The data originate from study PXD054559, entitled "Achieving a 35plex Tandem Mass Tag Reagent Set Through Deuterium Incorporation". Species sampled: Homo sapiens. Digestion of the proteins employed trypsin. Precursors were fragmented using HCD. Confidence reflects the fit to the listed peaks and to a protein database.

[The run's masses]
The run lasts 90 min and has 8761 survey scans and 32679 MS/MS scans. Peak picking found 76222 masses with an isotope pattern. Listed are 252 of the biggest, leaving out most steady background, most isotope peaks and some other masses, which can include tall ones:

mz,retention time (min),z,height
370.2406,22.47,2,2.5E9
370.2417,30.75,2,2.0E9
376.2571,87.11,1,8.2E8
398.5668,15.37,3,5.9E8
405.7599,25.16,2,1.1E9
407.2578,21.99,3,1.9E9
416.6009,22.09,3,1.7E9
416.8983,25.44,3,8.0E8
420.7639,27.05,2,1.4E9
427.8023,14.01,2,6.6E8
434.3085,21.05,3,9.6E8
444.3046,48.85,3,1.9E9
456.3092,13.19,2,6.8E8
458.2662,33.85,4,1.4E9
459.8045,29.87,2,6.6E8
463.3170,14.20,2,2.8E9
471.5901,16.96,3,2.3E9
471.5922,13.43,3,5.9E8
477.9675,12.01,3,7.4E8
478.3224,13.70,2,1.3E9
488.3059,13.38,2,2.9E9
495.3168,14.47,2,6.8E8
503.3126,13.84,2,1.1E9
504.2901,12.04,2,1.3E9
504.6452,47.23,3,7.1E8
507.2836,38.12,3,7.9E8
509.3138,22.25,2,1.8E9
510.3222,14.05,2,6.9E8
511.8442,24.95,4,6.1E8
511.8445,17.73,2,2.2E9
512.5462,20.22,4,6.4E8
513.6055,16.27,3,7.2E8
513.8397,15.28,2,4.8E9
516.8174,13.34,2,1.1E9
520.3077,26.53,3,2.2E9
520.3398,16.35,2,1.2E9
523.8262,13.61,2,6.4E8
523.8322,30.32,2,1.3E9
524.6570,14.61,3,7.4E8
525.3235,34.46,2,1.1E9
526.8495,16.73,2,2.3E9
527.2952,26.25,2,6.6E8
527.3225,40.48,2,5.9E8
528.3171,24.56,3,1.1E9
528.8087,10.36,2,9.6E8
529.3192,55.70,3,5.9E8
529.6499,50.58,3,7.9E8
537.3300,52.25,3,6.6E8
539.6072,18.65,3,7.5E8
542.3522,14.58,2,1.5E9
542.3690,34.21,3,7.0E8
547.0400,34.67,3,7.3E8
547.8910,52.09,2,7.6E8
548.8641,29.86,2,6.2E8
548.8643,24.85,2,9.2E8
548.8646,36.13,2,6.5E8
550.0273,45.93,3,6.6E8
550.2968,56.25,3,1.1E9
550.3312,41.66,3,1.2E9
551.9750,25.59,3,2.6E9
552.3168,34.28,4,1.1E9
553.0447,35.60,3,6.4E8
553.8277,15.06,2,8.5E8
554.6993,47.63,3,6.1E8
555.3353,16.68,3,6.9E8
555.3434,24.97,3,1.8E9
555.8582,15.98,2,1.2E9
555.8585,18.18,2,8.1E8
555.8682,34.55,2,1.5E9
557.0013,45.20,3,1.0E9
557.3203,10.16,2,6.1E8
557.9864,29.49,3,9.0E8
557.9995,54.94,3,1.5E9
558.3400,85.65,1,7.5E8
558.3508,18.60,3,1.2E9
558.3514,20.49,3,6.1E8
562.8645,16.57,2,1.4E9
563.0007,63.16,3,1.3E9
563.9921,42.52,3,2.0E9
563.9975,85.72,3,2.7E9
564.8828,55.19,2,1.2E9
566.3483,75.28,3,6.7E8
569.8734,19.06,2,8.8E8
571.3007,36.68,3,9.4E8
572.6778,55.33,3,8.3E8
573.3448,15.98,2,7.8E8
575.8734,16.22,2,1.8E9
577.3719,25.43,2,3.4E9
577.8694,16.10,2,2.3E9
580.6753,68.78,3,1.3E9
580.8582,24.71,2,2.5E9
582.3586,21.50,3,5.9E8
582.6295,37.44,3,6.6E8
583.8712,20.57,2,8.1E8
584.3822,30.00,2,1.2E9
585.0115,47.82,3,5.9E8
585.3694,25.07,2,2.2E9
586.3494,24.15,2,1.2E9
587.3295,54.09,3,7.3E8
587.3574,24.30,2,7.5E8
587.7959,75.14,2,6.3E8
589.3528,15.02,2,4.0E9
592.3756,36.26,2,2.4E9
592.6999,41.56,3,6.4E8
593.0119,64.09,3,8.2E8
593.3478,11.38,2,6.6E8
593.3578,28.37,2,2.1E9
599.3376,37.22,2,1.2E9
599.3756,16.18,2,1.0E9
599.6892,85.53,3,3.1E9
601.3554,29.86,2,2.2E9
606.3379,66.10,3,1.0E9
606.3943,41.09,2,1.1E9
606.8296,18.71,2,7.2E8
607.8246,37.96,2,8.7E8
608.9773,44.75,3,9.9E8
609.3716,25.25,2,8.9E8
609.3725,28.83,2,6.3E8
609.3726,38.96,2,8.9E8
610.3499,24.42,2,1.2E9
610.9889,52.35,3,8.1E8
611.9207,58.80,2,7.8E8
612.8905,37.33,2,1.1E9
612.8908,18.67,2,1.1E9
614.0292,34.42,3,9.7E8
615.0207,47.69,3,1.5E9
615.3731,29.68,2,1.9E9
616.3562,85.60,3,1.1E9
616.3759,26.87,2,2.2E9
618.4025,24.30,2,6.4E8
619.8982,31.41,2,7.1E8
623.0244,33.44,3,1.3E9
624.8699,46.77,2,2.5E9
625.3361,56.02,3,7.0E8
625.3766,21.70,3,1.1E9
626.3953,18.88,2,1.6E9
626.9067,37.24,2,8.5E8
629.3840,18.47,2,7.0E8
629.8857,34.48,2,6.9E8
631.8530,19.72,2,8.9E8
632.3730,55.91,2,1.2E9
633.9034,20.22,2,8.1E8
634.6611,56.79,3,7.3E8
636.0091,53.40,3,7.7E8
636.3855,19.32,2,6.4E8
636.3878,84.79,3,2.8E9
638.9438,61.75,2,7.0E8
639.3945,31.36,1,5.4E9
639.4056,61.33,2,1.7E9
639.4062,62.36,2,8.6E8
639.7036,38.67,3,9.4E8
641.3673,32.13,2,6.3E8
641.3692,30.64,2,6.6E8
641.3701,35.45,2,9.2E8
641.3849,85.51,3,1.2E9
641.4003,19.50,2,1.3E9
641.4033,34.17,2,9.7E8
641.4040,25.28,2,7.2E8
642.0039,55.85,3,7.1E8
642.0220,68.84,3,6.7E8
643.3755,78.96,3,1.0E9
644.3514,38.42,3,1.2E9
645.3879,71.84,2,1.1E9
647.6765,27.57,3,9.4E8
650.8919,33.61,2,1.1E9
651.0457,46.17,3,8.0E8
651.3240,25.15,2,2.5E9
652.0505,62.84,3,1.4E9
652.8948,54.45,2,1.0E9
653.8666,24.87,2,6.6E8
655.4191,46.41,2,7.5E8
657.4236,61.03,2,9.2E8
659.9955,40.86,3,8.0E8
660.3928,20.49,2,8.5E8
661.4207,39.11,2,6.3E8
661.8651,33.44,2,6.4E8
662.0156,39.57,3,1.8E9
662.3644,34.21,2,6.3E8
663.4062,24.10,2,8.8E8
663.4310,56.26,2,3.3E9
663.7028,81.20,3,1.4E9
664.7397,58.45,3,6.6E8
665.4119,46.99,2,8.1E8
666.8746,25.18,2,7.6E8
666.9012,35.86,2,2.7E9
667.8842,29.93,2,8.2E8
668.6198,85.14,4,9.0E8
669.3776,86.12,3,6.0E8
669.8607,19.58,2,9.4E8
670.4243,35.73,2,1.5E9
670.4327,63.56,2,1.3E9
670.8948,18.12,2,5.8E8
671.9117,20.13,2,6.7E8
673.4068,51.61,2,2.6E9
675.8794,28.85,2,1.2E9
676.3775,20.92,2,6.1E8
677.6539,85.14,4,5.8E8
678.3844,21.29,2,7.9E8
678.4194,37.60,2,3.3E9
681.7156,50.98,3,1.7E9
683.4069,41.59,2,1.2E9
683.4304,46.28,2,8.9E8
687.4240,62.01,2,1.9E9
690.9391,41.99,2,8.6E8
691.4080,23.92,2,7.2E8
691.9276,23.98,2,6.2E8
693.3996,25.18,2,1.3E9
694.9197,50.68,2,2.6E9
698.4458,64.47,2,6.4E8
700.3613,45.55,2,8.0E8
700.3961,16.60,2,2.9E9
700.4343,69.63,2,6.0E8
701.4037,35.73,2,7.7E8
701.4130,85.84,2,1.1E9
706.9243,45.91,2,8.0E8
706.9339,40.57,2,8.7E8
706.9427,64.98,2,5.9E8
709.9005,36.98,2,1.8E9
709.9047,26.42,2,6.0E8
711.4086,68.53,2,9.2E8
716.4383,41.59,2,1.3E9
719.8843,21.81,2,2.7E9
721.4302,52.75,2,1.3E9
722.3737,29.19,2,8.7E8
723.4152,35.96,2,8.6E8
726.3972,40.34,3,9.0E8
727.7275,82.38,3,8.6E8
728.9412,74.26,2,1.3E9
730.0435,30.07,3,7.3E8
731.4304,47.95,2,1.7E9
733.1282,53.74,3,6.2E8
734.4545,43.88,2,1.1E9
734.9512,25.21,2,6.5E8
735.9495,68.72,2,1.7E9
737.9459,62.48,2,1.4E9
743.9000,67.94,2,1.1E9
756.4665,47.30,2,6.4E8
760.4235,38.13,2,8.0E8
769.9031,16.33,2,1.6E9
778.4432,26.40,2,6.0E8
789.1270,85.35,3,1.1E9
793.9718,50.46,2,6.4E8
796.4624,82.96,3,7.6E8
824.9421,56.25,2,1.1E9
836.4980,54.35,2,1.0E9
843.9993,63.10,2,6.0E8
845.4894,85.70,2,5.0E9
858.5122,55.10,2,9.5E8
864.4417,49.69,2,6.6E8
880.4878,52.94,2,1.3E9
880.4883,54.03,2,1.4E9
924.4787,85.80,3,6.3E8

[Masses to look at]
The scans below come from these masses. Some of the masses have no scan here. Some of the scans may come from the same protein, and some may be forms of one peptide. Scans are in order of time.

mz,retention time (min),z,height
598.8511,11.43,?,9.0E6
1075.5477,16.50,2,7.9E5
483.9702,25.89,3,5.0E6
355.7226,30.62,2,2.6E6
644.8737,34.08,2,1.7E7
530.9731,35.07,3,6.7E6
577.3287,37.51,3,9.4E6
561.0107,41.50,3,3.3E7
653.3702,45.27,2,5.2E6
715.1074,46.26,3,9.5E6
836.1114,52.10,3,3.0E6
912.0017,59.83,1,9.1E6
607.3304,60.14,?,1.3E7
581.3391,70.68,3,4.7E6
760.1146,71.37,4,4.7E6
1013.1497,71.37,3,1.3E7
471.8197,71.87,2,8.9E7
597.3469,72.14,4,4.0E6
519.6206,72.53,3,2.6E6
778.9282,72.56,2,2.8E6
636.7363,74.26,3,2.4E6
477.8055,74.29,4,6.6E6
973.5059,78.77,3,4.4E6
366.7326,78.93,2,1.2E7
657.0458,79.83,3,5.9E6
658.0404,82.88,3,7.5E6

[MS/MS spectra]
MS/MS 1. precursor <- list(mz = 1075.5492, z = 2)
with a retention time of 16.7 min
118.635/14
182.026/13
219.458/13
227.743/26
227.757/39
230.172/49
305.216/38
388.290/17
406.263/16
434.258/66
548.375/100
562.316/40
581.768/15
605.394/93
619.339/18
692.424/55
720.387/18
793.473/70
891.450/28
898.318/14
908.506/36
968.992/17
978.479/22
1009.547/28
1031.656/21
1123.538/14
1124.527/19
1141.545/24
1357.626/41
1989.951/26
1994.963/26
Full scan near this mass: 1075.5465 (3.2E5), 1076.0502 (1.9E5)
Assignment: [+304.2071]-EQGTGNSYTDTSGPK[+304.2071] (prob. 99%)
Explained peaks: tag ion (305.216), a1 (406.263), b1 (434.258), y2 (548.375), b2 (562.316), y3 (605.394), b3 (619.339), y4 (692.424), b4 (720.387), y5 (793.473), b6 (891.450), y6 (908.506), b7 (978.479), y7 (1009.547), b8-18 (1123.538), b8-17 (1124.527), b8 (1141.545), b10 (1357.626)

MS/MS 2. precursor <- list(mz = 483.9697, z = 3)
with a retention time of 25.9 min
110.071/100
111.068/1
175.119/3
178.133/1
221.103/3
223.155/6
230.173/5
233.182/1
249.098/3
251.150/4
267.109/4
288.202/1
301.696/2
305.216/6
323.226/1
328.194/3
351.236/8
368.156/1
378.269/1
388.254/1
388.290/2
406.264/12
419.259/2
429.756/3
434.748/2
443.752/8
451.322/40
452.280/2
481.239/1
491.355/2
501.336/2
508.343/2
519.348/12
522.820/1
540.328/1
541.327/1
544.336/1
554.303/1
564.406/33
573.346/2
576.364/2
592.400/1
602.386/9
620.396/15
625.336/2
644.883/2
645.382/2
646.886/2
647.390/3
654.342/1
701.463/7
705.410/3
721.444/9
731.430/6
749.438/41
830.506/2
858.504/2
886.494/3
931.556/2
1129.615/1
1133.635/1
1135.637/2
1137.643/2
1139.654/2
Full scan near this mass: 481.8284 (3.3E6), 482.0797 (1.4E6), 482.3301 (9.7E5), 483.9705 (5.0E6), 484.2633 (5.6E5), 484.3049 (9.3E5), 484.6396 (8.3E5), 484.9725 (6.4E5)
Assignment: [+304.2071]-TLTEHLK[+304.2071] (prob. 99%)
Explained peaks: H immonium (110.071), internal HL-28 (223.155), internal EH-18 (249.098), internal HL (251.150), internal EH (267.109), tag ion (305.216), y3(2+) (351.236), internal TEH (368.156), a1 (378.269), b1 (406.264), b5-18(2+) (434.748), b5(2+) (443.752), y1 (451.322), internal LTEH (481.239), a2 (491.355), b2-18 (501.336), b2 (519.348), y6(2+) (522.820), y2 (564.406), a3 (592.400), b3-18 (602.386), b3 (620.396), y3 (701.463), a4 (721.444), b4-18 (731.430), b4 (749.438), y4 (830.506), a5 (858.504), b5 (886.494), y5 (931.556)

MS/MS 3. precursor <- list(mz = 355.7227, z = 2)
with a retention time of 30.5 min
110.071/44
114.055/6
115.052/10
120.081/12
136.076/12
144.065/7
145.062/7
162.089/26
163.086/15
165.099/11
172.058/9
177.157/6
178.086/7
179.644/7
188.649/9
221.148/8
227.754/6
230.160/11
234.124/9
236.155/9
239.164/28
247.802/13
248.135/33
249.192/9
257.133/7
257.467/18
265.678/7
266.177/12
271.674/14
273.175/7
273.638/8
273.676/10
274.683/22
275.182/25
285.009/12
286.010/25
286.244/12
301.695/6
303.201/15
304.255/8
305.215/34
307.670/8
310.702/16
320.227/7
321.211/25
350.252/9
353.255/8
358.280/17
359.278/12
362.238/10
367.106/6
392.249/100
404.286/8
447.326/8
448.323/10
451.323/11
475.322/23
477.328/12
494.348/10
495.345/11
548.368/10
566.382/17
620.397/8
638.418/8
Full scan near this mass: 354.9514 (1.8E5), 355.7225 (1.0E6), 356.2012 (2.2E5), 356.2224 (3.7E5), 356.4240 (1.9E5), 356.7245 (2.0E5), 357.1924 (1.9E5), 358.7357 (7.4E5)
Assignment: unidentified

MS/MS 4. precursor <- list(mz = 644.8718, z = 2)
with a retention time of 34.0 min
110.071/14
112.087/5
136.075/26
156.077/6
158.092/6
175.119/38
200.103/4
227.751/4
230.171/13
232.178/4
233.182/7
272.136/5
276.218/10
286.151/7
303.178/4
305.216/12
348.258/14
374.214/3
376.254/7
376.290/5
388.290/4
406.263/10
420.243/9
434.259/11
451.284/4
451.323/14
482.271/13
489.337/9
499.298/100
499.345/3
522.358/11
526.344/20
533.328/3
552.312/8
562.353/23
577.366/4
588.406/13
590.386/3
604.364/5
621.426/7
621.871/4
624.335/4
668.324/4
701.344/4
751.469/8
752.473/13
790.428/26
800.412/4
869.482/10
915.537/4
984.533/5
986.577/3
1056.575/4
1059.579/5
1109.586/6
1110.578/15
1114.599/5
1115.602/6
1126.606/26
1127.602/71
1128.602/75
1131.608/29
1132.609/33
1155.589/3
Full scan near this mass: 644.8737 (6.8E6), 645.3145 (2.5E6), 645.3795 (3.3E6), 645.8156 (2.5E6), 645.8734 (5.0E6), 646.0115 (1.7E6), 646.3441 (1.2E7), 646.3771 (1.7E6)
Assignment: [+304.2071]-ALVYYAQR via the M+1 peak (prob. 90%)
Explained peaks: R-17 immonium (112.087), Y immonium (136.075), y1-17 (158.092), y1 (175.119), y2-17 (286.151), y2 (303.178), tag ion (305.216), a1 (348.258), y3 (374.214), b1 (376.254), b2 (489.337), b3 (588.406), b4 (751.469), b4 iso1 (752.473)

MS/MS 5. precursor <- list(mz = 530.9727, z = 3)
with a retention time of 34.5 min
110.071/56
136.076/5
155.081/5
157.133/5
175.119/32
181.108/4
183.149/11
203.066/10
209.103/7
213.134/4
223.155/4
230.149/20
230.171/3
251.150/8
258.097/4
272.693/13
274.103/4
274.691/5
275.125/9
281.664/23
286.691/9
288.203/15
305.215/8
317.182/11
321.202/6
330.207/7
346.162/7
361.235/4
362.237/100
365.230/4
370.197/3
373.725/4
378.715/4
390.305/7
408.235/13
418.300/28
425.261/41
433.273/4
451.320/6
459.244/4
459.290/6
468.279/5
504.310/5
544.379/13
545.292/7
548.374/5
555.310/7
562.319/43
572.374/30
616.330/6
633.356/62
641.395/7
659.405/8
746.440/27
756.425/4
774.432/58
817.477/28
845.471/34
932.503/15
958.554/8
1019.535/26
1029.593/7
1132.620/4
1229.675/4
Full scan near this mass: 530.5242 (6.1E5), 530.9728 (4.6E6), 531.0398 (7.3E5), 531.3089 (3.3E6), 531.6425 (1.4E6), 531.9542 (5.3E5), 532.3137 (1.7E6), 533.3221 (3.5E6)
Assignment: [+304.2071]-GPISDALAHHLR (prob. 99%)
Explained peaks: H immonium (110.071), y1 (175.119), internal AH-28 (181.108), internal SD (203.066), internal AH (209.103), y3(2+) (213.134), internal HL-28 (223.155), internal HL (251.150), internal SDA (274.103), internal HH (275.125), y4(2+) (281.664), y2 (288.203), tag ion (305.215), y5(2+) (317.182), internal AHH (346.162), b1 (362.237), y6(2+) (373.725), y3-17 (408.235), y3 (425.261), internal LAHH (459.244), b2 (459.290), a3 (544.379), y4-17 (545.292), y4 (562.319), b3 (572.374), y5-17 (616.330), y5 (633.356), b4-18 (641.395), b4 (659.405), y6 (746.440), b5-18 (756.425), b5 (774.432), y7 (817.477), b6 (845.471), y8 (932.503), b7 (958.554), y9 (1019.535), b8 (1029.593), y10 (1132.620), y11 (1229.675)

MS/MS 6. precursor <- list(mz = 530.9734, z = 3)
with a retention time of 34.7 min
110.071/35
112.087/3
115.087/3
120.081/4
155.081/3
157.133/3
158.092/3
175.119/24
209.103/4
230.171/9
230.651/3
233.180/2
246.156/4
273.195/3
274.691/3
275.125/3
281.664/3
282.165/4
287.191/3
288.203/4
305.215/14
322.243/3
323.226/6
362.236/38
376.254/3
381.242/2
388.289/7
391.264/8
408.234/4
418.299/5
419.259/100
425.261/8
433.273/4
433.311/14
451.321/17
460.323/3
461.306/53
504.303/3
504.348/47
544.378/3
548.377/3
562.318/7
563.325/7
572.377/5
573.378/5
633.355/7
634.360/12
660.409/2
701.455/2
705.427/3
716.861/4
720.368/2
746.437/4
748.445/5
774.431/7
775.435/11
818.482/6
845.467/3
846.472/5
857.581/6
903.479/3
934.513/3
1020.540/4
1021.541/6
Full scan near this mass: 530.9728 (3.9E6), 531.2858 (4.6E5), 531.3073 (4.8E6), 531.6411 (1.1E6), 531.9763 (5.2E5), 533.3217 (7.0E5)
Same precursor as scan 5 and at about the same time. Recurring here: scan 5's b6, y1, y2, y3, y4, y4(2+), y5 and y6.
Assignment: [+304.2071]-GPISDALAHHLR (prob. 99%)
Explained peaks: H immonium (110.071), R-17 immonium (112.087), y1-17 (158.092), y1 (175.119), y4(2+) (281.664), y2 (288.203), tag ion (305.215), b1 (362.236), y3-17 (408.234), y3 (425.261), a3 (544.378), y4 (562.318), b3 (572.377), y5 (633.355), y6 (746.437), b5 (774.431), b6 (845.467)

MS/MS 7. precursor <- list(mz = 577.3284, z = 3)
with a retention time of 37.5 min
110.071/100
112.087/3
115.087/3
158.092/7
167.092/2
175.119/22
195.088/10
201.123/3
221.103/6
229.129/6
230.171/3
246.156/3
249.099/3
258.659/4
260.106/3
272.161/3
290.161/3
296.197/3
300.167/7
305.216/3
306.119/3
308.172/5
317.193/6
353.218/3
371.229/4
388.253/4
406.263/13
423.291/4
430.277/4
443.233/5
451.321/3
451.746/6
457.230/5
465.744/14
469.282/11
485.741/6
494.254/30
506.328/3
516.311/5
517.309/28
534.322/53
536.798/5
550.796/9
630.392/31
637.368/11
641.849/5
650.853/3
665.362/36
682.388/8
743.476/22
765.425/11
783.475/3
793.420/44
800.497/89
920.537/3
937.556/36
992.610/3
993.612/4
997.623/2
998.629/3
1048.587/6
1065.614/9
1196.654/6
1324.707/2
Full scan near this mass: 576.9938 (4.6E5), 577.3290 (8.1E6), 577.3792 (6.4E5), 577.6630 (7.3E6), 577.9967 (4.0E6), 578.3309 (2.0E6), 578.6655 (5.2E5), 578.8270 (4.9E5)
Assignment: [+304.2071]-TQMQHGLISIAAR (prob. 99%)
Explained peaks: H immonium (110.071), R-17 immonium (112.087), y1-17 (158.092), internal HG-28 (167.092), y1 (175.119), internal HG (195.088), internal IS (201.123), y2-17 (229.129), y2 (246.156), internal QM (260.106), internal SIA (272.161), y3-17 (300.167), tag ion (305.216), internal HGL (308.172), y3 (317.193), internal GLIS (371.229), b1 (406.263), y4 (430.277), b5-17(2+) (457.230), b5(2+) (465.744), y9(2+) (469.282), b6-17(2+) (485.741), b6(2+) (494.254), a2 (506.328), b2-18 (516.311), y5 (517.309), b2 (534.322), b7(2+) (550.796), y6 (630.392), a3 (637.368), b9-18(2+) (641.849), b9(2+) (650.853), b3 (665.362), y7 (743.476), a4 (765.425), y8-17 (783.475), b4 (793.420), y8 (800.497), y9-17 (920.537), y9 (937.556), y10-17 (1048.587), y10 (1065.614), y11 (1196.654), y12 (1324.707)

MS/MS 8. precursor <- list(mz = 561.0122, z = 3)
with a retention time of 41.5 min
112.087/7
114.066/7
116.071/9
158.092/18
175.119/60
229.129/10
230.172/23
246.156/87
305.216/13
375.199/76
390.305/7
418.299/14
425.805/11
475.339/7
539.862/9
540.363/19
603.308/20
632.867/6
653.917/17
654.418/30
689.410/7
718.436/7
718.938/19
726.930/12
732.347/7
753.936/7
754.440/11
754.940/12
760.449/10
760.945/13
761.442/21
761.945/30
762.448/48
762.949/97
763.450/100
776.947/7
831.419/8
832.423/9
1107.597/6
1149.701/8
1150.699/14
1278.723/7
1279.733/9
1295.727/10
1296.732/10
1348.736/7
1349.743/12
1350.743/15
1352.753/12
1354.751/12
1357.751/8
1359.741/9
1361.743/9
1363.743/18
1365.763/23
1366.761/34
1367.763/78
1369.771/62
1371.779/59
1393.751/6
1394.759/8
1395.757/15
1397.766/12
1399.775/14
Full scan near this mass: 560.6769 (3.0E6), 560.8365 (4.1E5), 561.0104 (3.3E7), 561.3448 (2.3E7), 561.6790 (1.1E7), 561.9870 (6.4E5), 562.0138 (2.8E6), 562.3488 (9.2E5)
Assignment: [+304.2071]-LK[+304.2071]VELDEAR (prob. 99%)
Explained peaks: R-17 immonium (112.087), y1-17 (158.092), y1 (175.119), y2-17 (229.129), y2 (246.156), tag ion (305.216), y3 (375.199), a1 (390.305), b1 (418.299), b2(2+) (425.805), b3(2+) (475.339), b4(2+) (539.862), y5 (603.308), b6(2+) (653.917), b7(2+) (718.436), y6 (732.347), y7 (831.419)

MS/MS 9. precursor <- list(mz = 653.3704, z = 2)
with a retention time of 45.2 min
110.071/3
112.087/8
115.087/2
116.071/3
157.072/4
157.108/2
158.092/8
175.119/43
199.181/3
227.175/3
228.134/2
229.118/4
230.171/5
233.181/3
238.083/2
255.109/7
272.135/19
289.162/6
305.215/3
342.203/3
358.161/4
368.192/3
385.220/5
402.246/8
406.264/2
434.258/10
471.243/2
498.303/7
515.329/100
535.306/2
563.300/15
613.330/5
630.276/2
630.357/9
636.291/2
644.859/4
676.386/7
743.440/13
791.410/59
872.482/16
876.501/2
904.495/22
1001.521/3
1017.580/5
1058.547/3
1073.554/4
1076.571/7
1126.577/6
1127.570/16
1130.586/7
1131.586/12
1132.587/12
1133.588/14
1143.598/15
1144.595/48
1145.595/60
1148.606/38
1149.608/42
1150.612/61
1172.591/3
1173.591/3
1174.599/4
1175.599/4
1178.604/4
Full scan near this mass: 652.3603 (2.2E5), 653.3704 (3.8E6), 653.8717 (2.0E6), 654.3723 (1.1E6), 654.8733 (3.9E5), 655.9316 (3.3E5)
Assignment: [+304.2071]-EEIDLLNR (prob. 99%)
Explained peaks: R-17 immonium (112.087), y1-18 (157.108), y1-17 (158.092), y1 (175.119), internal LL-28 (199.181), internal LL (227.175), internal LN (228.134), internal ID (229.118), y2-17 (272.135), y2 (289.162), tag ion (305.215), internal IDL (342.203), internal EID (358.161), y3-17 (385.220), y3 (402.246), a1 (406.264), b1 (434.258), internal EIDL (471.243), y4-17 (498.303), y4 (515.329), a2 (535.306), b2 (563.300), y5-17 (613.330), y5 (630.357), prec-17(2+) (644.859), b3 (676.386), y6 (743.440), b4 (791.410), y7 (872.482), a5 (876.501), b5 (904.495), b6 (1017.580)

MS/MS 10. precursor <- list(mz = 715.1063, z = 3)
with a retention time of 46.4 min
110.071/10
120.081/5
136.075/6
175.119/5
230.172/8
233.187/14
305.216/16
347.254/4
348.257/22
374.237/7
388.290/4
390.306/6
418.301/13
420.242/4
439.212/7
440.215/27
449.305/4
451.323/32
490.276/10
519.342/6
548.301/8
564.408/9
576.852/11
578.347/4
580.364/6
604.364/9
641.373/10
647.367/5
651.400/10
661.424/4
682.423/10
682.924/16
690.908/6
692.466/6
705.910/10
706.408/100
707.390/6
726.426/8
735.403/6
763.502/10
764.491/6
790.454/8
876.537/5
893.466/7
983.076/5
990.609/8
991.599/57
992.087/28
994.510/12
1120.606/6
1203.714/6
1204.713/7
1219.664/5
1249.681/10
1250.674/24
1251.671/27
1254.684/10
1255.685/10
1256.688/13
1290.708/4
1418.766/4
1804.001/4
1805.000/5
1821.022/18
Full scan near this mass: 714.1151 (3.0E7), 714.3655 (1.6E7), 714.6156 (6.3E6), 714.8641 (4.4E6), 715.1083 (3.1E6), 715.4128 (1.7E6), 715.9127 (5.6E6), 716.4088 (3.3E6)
Assignment: no peptide assigned

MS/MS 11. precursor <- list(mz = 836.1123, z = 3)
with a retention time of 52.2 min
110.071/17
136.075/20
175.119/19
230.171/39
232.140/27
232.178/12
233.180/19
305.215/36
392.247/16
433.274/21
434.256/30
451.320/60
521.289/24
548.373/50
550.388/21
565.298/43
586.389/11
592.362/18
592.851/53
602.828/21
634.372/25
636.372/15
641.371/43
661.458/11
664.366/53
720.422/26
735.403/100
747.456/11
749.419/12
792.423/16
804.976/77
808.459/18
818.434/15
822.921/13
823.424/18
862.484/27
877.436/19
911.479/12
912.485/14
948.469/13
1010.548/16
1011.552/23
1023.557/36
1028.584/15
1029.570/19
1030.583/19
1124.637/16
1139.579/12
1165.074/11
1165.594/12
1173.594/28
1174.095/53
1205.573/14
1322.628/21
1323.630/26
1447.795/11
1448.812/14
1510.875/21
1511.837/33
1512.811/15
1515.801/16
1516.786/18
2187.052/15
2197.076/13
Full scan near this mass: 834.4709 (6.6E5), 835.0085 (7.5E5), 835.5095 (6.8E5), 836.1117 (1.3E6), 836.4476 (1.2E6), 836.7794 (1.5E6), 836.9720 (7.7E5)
Assignment: [+304.2071]-SEILDESEDYRDTVVK[+304.2071] (prob. 99%)
Explained peaks: Y immonium (136.075), tag ion (305.215), b1 (392.247), y5(2+) (433.274), y1 (451.320), b2 (521.289), y2 (550.388), y7(2+) (592.851), b3 (634.372), b4 (747.456), y11(2+) (822.921), y11(2+) iso1 (823.424), b5 (862.484), b9 (1322.628), b9 iso1 (1323.630), y10 (1515.801)

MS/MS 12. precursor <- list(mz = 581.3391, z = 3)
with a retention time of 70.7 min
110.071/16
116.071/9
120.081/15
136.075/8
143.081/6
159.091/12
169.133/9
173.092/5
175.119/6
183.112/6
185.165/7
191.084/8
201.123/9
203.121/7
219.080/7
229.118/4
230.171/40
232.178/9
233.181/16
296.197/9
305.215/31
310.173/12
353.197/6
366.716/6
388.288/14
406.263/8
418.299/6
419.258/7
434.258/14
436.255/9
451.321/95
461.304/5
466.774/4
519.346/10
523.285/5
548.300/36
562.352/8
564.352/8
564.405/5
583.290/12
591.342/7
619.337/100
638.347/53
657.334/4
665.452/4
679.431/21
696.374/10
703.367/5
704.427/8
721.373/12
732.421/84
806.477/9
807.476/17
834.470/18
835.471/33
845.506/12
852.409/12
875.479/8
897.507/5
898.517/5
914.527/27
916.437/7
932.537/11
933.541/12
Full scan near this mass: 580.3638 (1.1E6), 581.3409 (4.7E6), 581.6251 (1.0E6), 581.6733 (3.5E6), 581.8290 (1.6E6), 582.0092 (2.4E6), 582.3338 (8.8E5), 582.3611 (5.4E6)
Assignment: [+304.2071]-NEALLSMVEK[+304.2071] (prob. 99%)
Explained peaks: internal LS-18 (183.112), internal SM-28 (191.084), internal LS (201.123), internal SM (219.080), internal VE (229.118), tag ion (305.215), b1 (419.258), y1 (451.321), b2 (548.300), y2-18 (562.352), a3 (591.342), b3 (619.337), y3 (679.431), a4 (704.427), b4 (732.421), b5 (845.506), y5 (897.507), y5 iso1 (898.517), b6-18 (914.527), b6 (932.537), b6 iso1 (933.541)

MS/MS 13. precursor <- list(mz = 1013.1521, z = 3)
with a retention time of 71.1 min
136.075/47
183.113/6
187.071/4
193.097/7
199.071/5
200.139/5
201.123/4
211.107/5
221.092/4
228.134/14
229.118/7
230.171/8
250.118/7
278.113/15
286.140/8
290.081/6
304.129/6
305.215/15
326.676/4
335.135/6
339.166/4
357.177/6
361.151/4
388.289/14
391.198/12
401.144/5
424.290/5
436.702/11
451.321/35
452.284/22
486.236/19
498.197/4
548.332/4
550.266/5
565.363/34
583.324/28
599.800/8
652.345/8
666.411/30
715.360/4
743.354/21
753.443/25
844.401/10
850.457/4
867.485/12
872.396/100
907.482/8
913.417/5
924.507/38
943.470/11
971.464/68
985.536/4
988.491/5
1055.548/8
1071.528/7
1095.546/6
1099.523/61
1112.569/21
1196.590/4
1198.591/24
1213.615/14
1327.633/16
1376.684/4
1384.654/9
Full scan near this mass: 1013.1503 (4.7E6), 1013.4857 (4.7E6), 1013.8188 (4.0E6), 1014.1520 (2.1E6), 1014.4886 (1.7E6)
Assignment: [+304.2071]-FMC[+57.0215]EVQVEGYNYTGMGNSTNK[+304.2071] (prob. 99%)
Explained peaks: Y immonium (136.075), internal EG (187.071), internal GY-28 (193.097), internal VQ-28 (200.139), internal EV-28 (201.123), internal EV-18 (211.107), internal GY (221.092), internal VQ (228.134), internal EV (229.118), internal YN-28 (250.118), internal YN (278.113), internal VEG (286.140), internal C[+57.0215]E (290.081), tag ion (305.215), internal GYN (335.135), internal EVQ-18 (339.166), internal EVQ (357.177), a1 (424.290), y1 (451.321), b1 (452.284), internal GYNY (498.197), y2-17 (548.332), y2 (565.363), b2 (583.324), y3 (666.411), a3 (715.360), b3 (743.354), y4 (753.443), a4 (844.401), y5-17 (850.457), y5 (867.485), b4 (872.396), y6-17 (907.482), y6 (924.507), a5 (943.470), b5 (971.464), y7 (1055.548), a6 (1071.528), y8-17 (1095.546), b6 (1099.523), y8 (1112.569), y9-17 (1196.590), b7 (1198.591), y9 (1213.615), b8 (1327.633), y10 (1376.684), b9 (1384.654)

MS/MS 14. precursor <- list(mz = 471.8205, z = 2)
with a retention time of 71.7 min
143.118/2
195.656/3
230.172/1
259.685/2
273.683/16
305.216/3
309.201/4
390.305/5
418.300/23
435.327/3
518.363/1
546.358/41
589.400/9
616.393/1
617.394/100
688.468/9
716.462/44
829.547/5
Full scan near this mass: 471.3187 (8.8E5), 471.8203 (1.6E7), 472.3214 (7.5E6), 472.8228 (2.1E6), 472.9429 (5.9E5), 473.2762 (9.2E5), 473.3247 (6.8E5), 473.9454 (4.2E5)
Assignment: unassigned

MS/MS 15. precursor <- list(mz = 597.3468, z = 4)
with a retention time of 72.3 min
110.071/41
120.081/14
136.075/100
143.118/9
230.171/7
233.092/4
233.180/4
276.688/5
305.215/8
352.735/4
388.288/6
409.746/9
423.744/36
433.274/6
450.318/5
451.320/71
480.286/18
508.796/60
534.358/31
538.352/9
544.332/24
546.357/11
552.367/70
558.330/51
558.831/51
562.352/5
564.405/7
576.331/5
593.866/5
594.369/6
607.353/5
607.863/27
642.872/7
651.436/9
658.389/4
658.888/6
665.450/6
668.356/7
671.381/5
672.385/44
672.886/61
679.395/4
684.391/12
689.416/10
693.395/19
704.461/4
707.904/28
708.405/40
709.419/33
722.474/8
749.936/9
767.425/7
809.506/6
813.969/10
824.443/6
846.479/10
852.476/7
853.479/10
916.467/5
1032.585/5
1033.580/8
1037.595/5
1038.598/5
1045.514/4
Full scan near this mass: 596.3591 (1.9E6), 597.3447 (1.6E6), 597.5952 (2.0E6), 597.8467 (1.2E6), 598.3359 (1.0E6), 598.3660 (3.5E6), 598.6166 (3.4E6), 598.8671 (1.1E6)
Assignment: [+304.2071]-QLYHLGVVEAYSGLTK[+304.2071] (prob. 99%)
Explained peaks: H immonium (110.071), Y immonium (136.075), y2(2+) (276.688), tag ion (305.215), y4-18(2+) (352.735), b4(2+) (423.744), b1 (433.274), y1 (451.320), b5(2+) (480.286), b6(2+) (508.796), y2-18 (534.358), b2 (546.357), y2 (552.367), b7(2+) (558.330), b7(2+) iso1 (558.831), b8(2+) (607.863), y3 (665.450), b9(2+) (672.385), b9(2+) iso1 (672.886), y4-18 (704.461), b10(2+) (707.904), b10(2+) iso1 (708.405), b3 (709.419), y4 (722.474), y5 (809.506), b12-17(2+) (824.443), b4 (846.479)

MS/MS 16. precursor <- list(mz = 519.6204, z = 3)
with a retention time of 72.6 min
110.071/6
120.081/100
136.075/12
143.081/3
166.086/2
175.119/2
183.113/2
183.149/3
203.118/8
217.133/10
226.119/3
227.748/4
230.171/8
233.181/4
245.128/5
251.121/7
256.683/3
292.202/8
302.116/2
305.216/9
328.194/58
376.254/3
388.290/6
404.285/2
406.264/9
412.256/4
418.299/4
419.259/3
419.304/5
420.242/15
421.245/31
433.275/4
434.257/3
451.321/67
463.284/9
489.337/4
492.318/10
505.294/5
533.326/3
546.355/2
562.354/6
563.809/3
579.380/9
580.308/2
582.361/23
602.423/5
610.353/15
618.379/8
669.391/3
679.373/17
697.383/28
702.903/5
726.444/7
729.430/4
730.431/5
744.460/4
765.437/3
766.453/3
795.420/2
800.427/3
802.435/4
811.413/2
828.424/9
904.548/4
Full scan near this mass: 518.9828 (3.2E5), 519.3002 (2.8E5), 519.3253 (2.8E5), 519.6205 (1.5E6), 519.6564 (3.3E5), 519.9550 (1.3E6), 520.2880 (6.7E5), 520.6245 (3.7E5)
Assignment: [+304.2071]-TGFSMFMK[+304.2071] (prob. 99%)
Explained peaks: F immonium (120.081), tag ion (305.216), b1 (406.264), y1 (451.321), b2 (463.284), y2 (582.361), b3 (610.353), a4 (669.391), b4-18 (679.373), b4 (697.383), y3 (729.430), a5 (800.427), b5 (828.424)

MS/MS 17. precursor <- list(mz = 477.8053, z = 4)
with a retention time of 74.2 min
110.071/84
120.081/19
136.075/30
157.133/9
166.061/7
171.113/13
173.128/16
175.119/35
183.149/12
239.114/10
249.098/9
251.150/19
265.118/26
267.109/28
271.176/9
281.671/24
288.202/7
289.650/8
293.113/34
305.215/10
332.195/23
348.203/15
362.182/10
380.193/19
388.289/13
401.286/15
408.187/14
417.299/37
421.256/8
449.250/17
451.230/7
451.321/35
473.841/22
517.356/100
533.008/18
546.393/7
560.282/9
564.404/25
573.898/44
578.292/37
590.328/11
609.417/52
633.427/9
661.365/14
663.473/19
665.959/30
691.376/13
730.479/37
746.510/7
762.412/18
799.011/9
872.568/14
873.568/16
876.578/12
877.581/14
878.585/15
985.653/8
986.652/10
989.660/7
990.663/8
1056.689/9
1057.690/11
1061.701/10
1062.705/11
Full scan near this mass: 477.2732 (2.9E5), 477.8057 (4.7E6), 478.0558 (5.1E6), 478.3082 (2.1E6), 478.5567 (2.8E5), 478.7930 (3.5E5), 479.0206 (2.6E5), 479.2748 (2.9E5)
Assignment: TPLHEIALSIK[+304.2071]LLR (prob. 99%)
Explained peaks: H immonium (110.071), a2 (171.113), y1 (175.119), internal HE-28 (239.114), internal HE-18 (249.098), internal LH (251.150), internal HE (267.109), y2-17 (271.176), y2 (288.202), b5(2+) (289.650), tag ion (305.215), internal PLH (348.203), internal LHE-18 (362.182), internal LHE (380.193), y3 (401.286), y4(2+) (417.299), a4 (421.256), b4 (449.250), internal HEIA (451.230), y5(2+) (473.841), y6(2+) (517.356), y11(3+) (533.008), internal IK[+304.2071] (546.393), b5-18 (560.282), y7(2+) (573.898), b5 (578.292), internal PLHEI (590.328), y8(2+) (609.417), internal SIK[+304.2071] (633.427), internal PLHEIA (661.365), y9(2+) (665.959), b6 (691.376), y10(2+) (730.479), internal LSIK[+304.2071] (746.510), b7 (762.412), y11(2+) (799.011)

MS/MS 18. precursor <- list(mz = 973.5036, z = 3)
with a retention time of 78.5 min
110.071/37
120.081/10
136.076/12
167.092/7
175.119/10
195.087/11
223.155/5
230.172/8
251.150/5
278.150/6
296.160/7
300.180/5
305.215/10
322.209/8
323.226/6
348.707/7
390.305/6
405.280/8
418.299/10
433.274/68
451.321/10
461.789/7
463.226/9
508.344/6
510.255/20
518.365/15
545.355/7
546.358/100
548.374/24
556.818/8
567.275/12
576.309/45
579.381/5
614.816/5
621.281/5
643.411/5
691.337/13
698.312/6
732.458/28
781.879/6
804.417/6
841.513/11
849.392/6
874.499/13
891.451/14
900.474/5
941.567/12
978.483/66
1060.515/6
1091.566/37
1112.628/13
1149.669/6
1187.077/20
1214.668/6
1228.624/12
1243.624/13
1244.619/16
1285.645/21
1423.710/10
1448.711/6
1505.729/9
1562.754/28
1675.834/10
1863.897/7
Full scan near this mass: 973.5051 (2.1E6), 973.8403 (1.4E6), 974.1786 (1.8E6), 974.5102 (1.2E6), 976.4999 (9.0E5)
Assignment: [+304.2071]-QIPPTVDGMLGGYGHISSIDINSSR (prob. 99%)
Explained peaks: H immonium (110.071), Y immonium (136.076), internal GH-28 (167.092), y1 (175.119), internal GH (195.087), internal HI-28 (223.155), internal HI (251.150), internal PPT-18 (278.150), internal PPT (296.160), tag ion (305.215), a1 (405.280), b1 (433.274), y4 (463.226), internal PPTVD (510.255), a2 (518.365), b2 (546.358), internal PPTVDG (567.275), y5 (576.309), y11(2+) (614.816), b3 (643.411), y6 (691.337), y15(2+) (781.879), y7 (804.417), b5 (841.513), y8 (891.451), y9 (978.483), y10 (1091.566), b8 (1112.628), y23(2+) (1187.077), y11 (1228.624), y24(2+) (1243.624), y12 (1285.645), y13 (1448.711), y14 (1505.729), y15 (1562.754), y16 (1675.834), y18 (1863.897)

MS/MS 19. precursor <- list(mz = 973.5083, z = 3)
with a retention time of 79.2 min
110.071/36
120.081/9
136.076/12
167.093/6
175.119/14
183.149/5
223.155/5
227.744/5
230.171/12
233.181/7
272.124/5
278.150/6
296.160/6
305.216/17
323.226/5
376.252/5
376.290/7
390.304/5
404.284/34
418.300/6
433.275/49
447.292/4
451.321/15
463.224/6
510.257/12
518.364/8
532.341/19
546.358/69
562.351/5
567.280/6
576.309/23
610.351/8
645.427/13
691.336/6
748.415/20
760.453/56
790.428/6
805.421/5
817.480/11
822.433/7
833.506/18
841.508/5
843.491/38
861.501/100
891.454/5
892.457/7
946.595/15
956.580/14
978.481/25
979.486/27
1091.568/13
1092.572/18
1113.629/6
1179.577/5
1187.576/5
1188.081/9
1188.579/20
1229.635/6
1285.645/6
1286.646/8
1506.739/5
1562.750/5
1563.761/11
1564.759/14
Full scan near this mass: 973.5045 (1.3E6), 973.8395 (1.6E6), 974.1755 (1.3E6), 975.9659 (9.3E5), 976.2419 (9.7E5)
Same precursor as scan 18. Recurring here: that scan's y4, y5, y6, y8, y9, y10, y12 and y15.
Assignment: [+304.2071]-QIPPTVDGMLGGYGHISSIDINSSR (prob. 99%)
Explained peaks: H immonium (110.071), Y immonium (136.076), y1 (175.119), internal VDG (272.124), internal PPT-18 (278.150), internal PPT (296.160), tag ion (305.216), b1 (433.275), y4 (463.224), internal PPTVD (510.257), a2 (518.364), b2 (546.358), internal PPTVDG (567.280), y5 (576.309), y6 (691.336), b5 (841.508), y8 (891.454), y9 (978.481), y9 iso1 (979.486), y10 (1091.568), y10 iso1 (1092.572), y12 (1285.645), y12 iso1 (1286.646), y15 (1562.750)

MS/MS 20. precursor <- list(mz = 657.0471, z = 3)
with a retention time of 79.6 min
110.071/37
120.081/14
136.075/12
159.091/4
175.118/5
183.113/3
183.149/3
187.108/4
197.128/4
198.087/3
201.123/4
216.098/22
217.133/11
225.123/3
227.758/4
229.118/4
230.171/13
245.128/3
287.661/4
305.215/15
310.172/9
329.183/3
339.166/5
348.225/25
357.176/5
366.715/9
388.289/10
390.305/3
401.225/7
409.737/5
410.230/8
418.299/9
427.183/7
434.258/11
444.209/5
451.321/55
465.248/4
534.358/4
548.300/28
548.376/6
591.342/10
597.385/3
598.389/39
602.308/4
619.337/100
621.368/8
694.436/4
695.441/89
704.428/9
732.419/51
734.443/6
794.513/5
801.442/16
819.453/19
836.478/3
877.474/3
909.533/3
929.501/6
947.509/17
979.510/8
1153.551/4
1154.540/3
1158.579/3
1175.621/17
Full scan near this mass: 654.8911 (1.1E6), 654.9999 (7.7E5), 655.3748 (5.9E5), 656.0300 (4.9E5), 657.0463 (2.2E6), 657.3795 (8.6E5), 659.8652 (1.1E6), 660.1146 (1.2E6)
Assignment: [+304.2071]-ENALSQLDVPFK[+304.2071] (prob. 99%)
Explained peaks: F immonium (120.081), internal LS-18 (183.113), internal VP (197.128), internal SQ-18 (198.087), internal LS (201.123), internal SQ (216.098), internal PF-28 (217.133), internal LD (229.118), internal PF (245.128), tag ion (305.215), internal LSQ (329.183), y3(2+) (348.225), internal QLD (357.176), b1 (434.258), internal SQLD (444.209), y1 (451.321), b2 (548.300), a3 (591.342), y2 (598.389), b3-17 (602.308), b3 (619.337), y3 (695.441), a4 (704.428), b4 (732.419), y4 (794.513), b5-18 (801.442), b5 (819.453), y5 (909.533), b6-18 (929.501), b6 (947.509), b8 (1175.621)

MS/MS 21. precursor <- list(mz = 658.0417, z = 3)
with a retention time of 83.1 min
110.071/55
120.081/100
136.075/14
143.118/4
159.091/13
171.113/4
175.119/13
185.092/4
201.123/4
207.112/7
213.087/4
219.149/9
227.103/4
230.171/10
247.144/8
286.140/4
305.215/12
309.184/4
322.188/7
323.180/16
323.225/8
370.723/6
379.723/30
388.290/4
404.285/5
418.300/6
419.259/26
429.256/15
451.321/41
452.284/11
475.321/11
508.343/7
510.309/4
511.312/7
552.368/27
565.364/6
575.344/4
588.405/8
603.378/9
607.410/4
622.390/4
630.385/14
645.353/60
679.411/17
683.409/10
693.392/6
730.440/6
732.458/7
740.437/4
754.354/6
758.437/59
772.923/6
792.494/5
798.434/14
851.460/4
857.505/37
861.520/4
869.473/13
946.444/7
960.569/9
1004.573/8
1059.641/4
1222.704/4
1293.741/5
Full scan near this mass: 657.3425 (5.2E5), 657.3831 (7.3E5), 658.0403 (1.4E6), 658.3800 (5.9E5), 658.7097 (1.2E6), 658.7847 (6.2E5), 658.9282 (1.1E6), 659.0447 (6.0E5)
Assignment: [+304.2071]-NPEIVFVADMTK[+304.2071] (prob. 99%)
Explained peaks: F immonium (120.081), internal VA-28 (143.118), internal VA (171.113), internal VF-28 (219.149), internal PE (227.103), internal VF (247.144), internal VAD (286.140), tag ion (305.215), b1 (419.259), y1 (451.321), y2 (552.368), b3 (645.353), y3 (683.409), a4 (730.440), b4 (758.437), y4 (798.434), y5-18 (851.460), b5 (857.505), y5 (869.473), b6 (1004.573)

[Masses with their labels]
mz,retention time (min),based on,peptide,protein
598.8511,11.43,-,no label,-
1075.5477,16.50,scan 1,[+304.2071]-EQGTGNSYTDTSGPK[+304.2071],AFF4
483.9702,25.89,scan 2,[+304.2071]-TLTEHLK[+304.2071],AFF4
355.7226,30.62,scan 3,no label,-
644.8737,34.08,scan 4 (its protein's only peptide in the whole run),[+304.2071]-ALVYYAQR via the M+1 peak,LIPE (rests on one peptide)
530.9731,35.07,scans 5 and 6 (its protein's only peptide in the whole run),[+304.2071]-GPISDALAHHLR,ADNP (rests on one peptide)
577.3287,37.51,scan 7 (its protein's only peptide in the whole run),[+304.2071]-TQMQHGLISIAAR,RALGAPA1 (rests on one peptide)
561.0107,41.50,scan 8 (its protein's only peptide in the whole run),[+304.2071]-LK[+304.2071]VELDEAR,SPDL1 (rests on one peptide)
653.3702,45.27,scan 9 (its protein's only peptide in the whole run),[+304.2071]-EEIDLLNR,PAWR (rests on one peptide)
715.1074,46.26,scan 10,no label,-
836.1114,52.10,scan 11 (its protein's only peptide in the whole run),[+304.2071]-SEILDESEDYRDTVVK[+304.2071],CNNM3 (rests on one peptide)
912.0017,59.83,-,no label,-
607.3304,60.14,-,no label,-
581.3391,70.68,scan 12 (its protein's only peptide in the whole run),[+304.2071]-NEALLSMVEK[+304.2071],CARD8 (rests on one peptide)
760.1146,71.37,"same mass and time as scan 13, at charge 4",[+304.2071]-FMC[+57.0215]EVQVEGYNYTGMGNSTNK[+304.2071],DHX9
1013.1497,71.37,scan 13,[+304.2071]-FMC[+57.0215]EVQVEGYNYTGMGNSTNK[+304.2071],DHX9
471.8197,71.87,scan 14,no label,-
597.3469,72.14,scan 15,[+304.2071]-QLYHLGVVEAYSGLTK[+304.2071],DHX9
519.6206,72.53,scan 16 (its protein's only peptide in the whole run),[+304.2071]-TGFSMFMK[+304.2071],SCFD2 (rests on one peptide)
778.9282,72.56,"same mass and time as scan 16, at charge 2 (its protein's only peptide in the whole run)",[+304.2071]-TGFSMFMK[+304.2071],SCFD2 (rests on one peptide)
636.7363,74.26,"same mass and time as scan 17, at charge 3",TPLHEIALSIK[+304.2071]LLR,DHX9
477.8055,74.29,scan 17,TPLHEIALSIK[+304.2071]LLR,DHX9
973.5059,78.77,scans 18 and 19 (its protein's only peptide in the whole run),[+304.2071]-QIPPTVDGMLGGYGHISSIDINSSR,NTMT1 (rests on one peptide)
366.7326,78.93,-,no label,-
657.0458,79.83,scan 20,[+304.2071]-ENALSQLDVPFK[+304.2071],VPS13A
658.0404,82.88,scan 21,[+304.2071]-NPEIVFVADMTK[+304.2071],VPS13A

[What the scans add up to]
- Scans 1 and 2: 2 peptides of AF4/FMR2 family member 4 (AFF4, Q9UHB7). These scans cover residues 508-522 and 1027-1033 of its 1163 residues.
- Scans 13, 15 and 17: 3 peptides of ATP-dependent RNA helicase A (DHX9, Q08211). These scans cover residues 34-54, 249-264 and 796-809 of its 1270 residues.
- Scans 20 and 21: 2 peptides of Intermembrane lipid transfer protein VPS13A (VPS13A, Q96RL7). These scans cover residues 45-56 and 1560-1571 of its 3174 residues.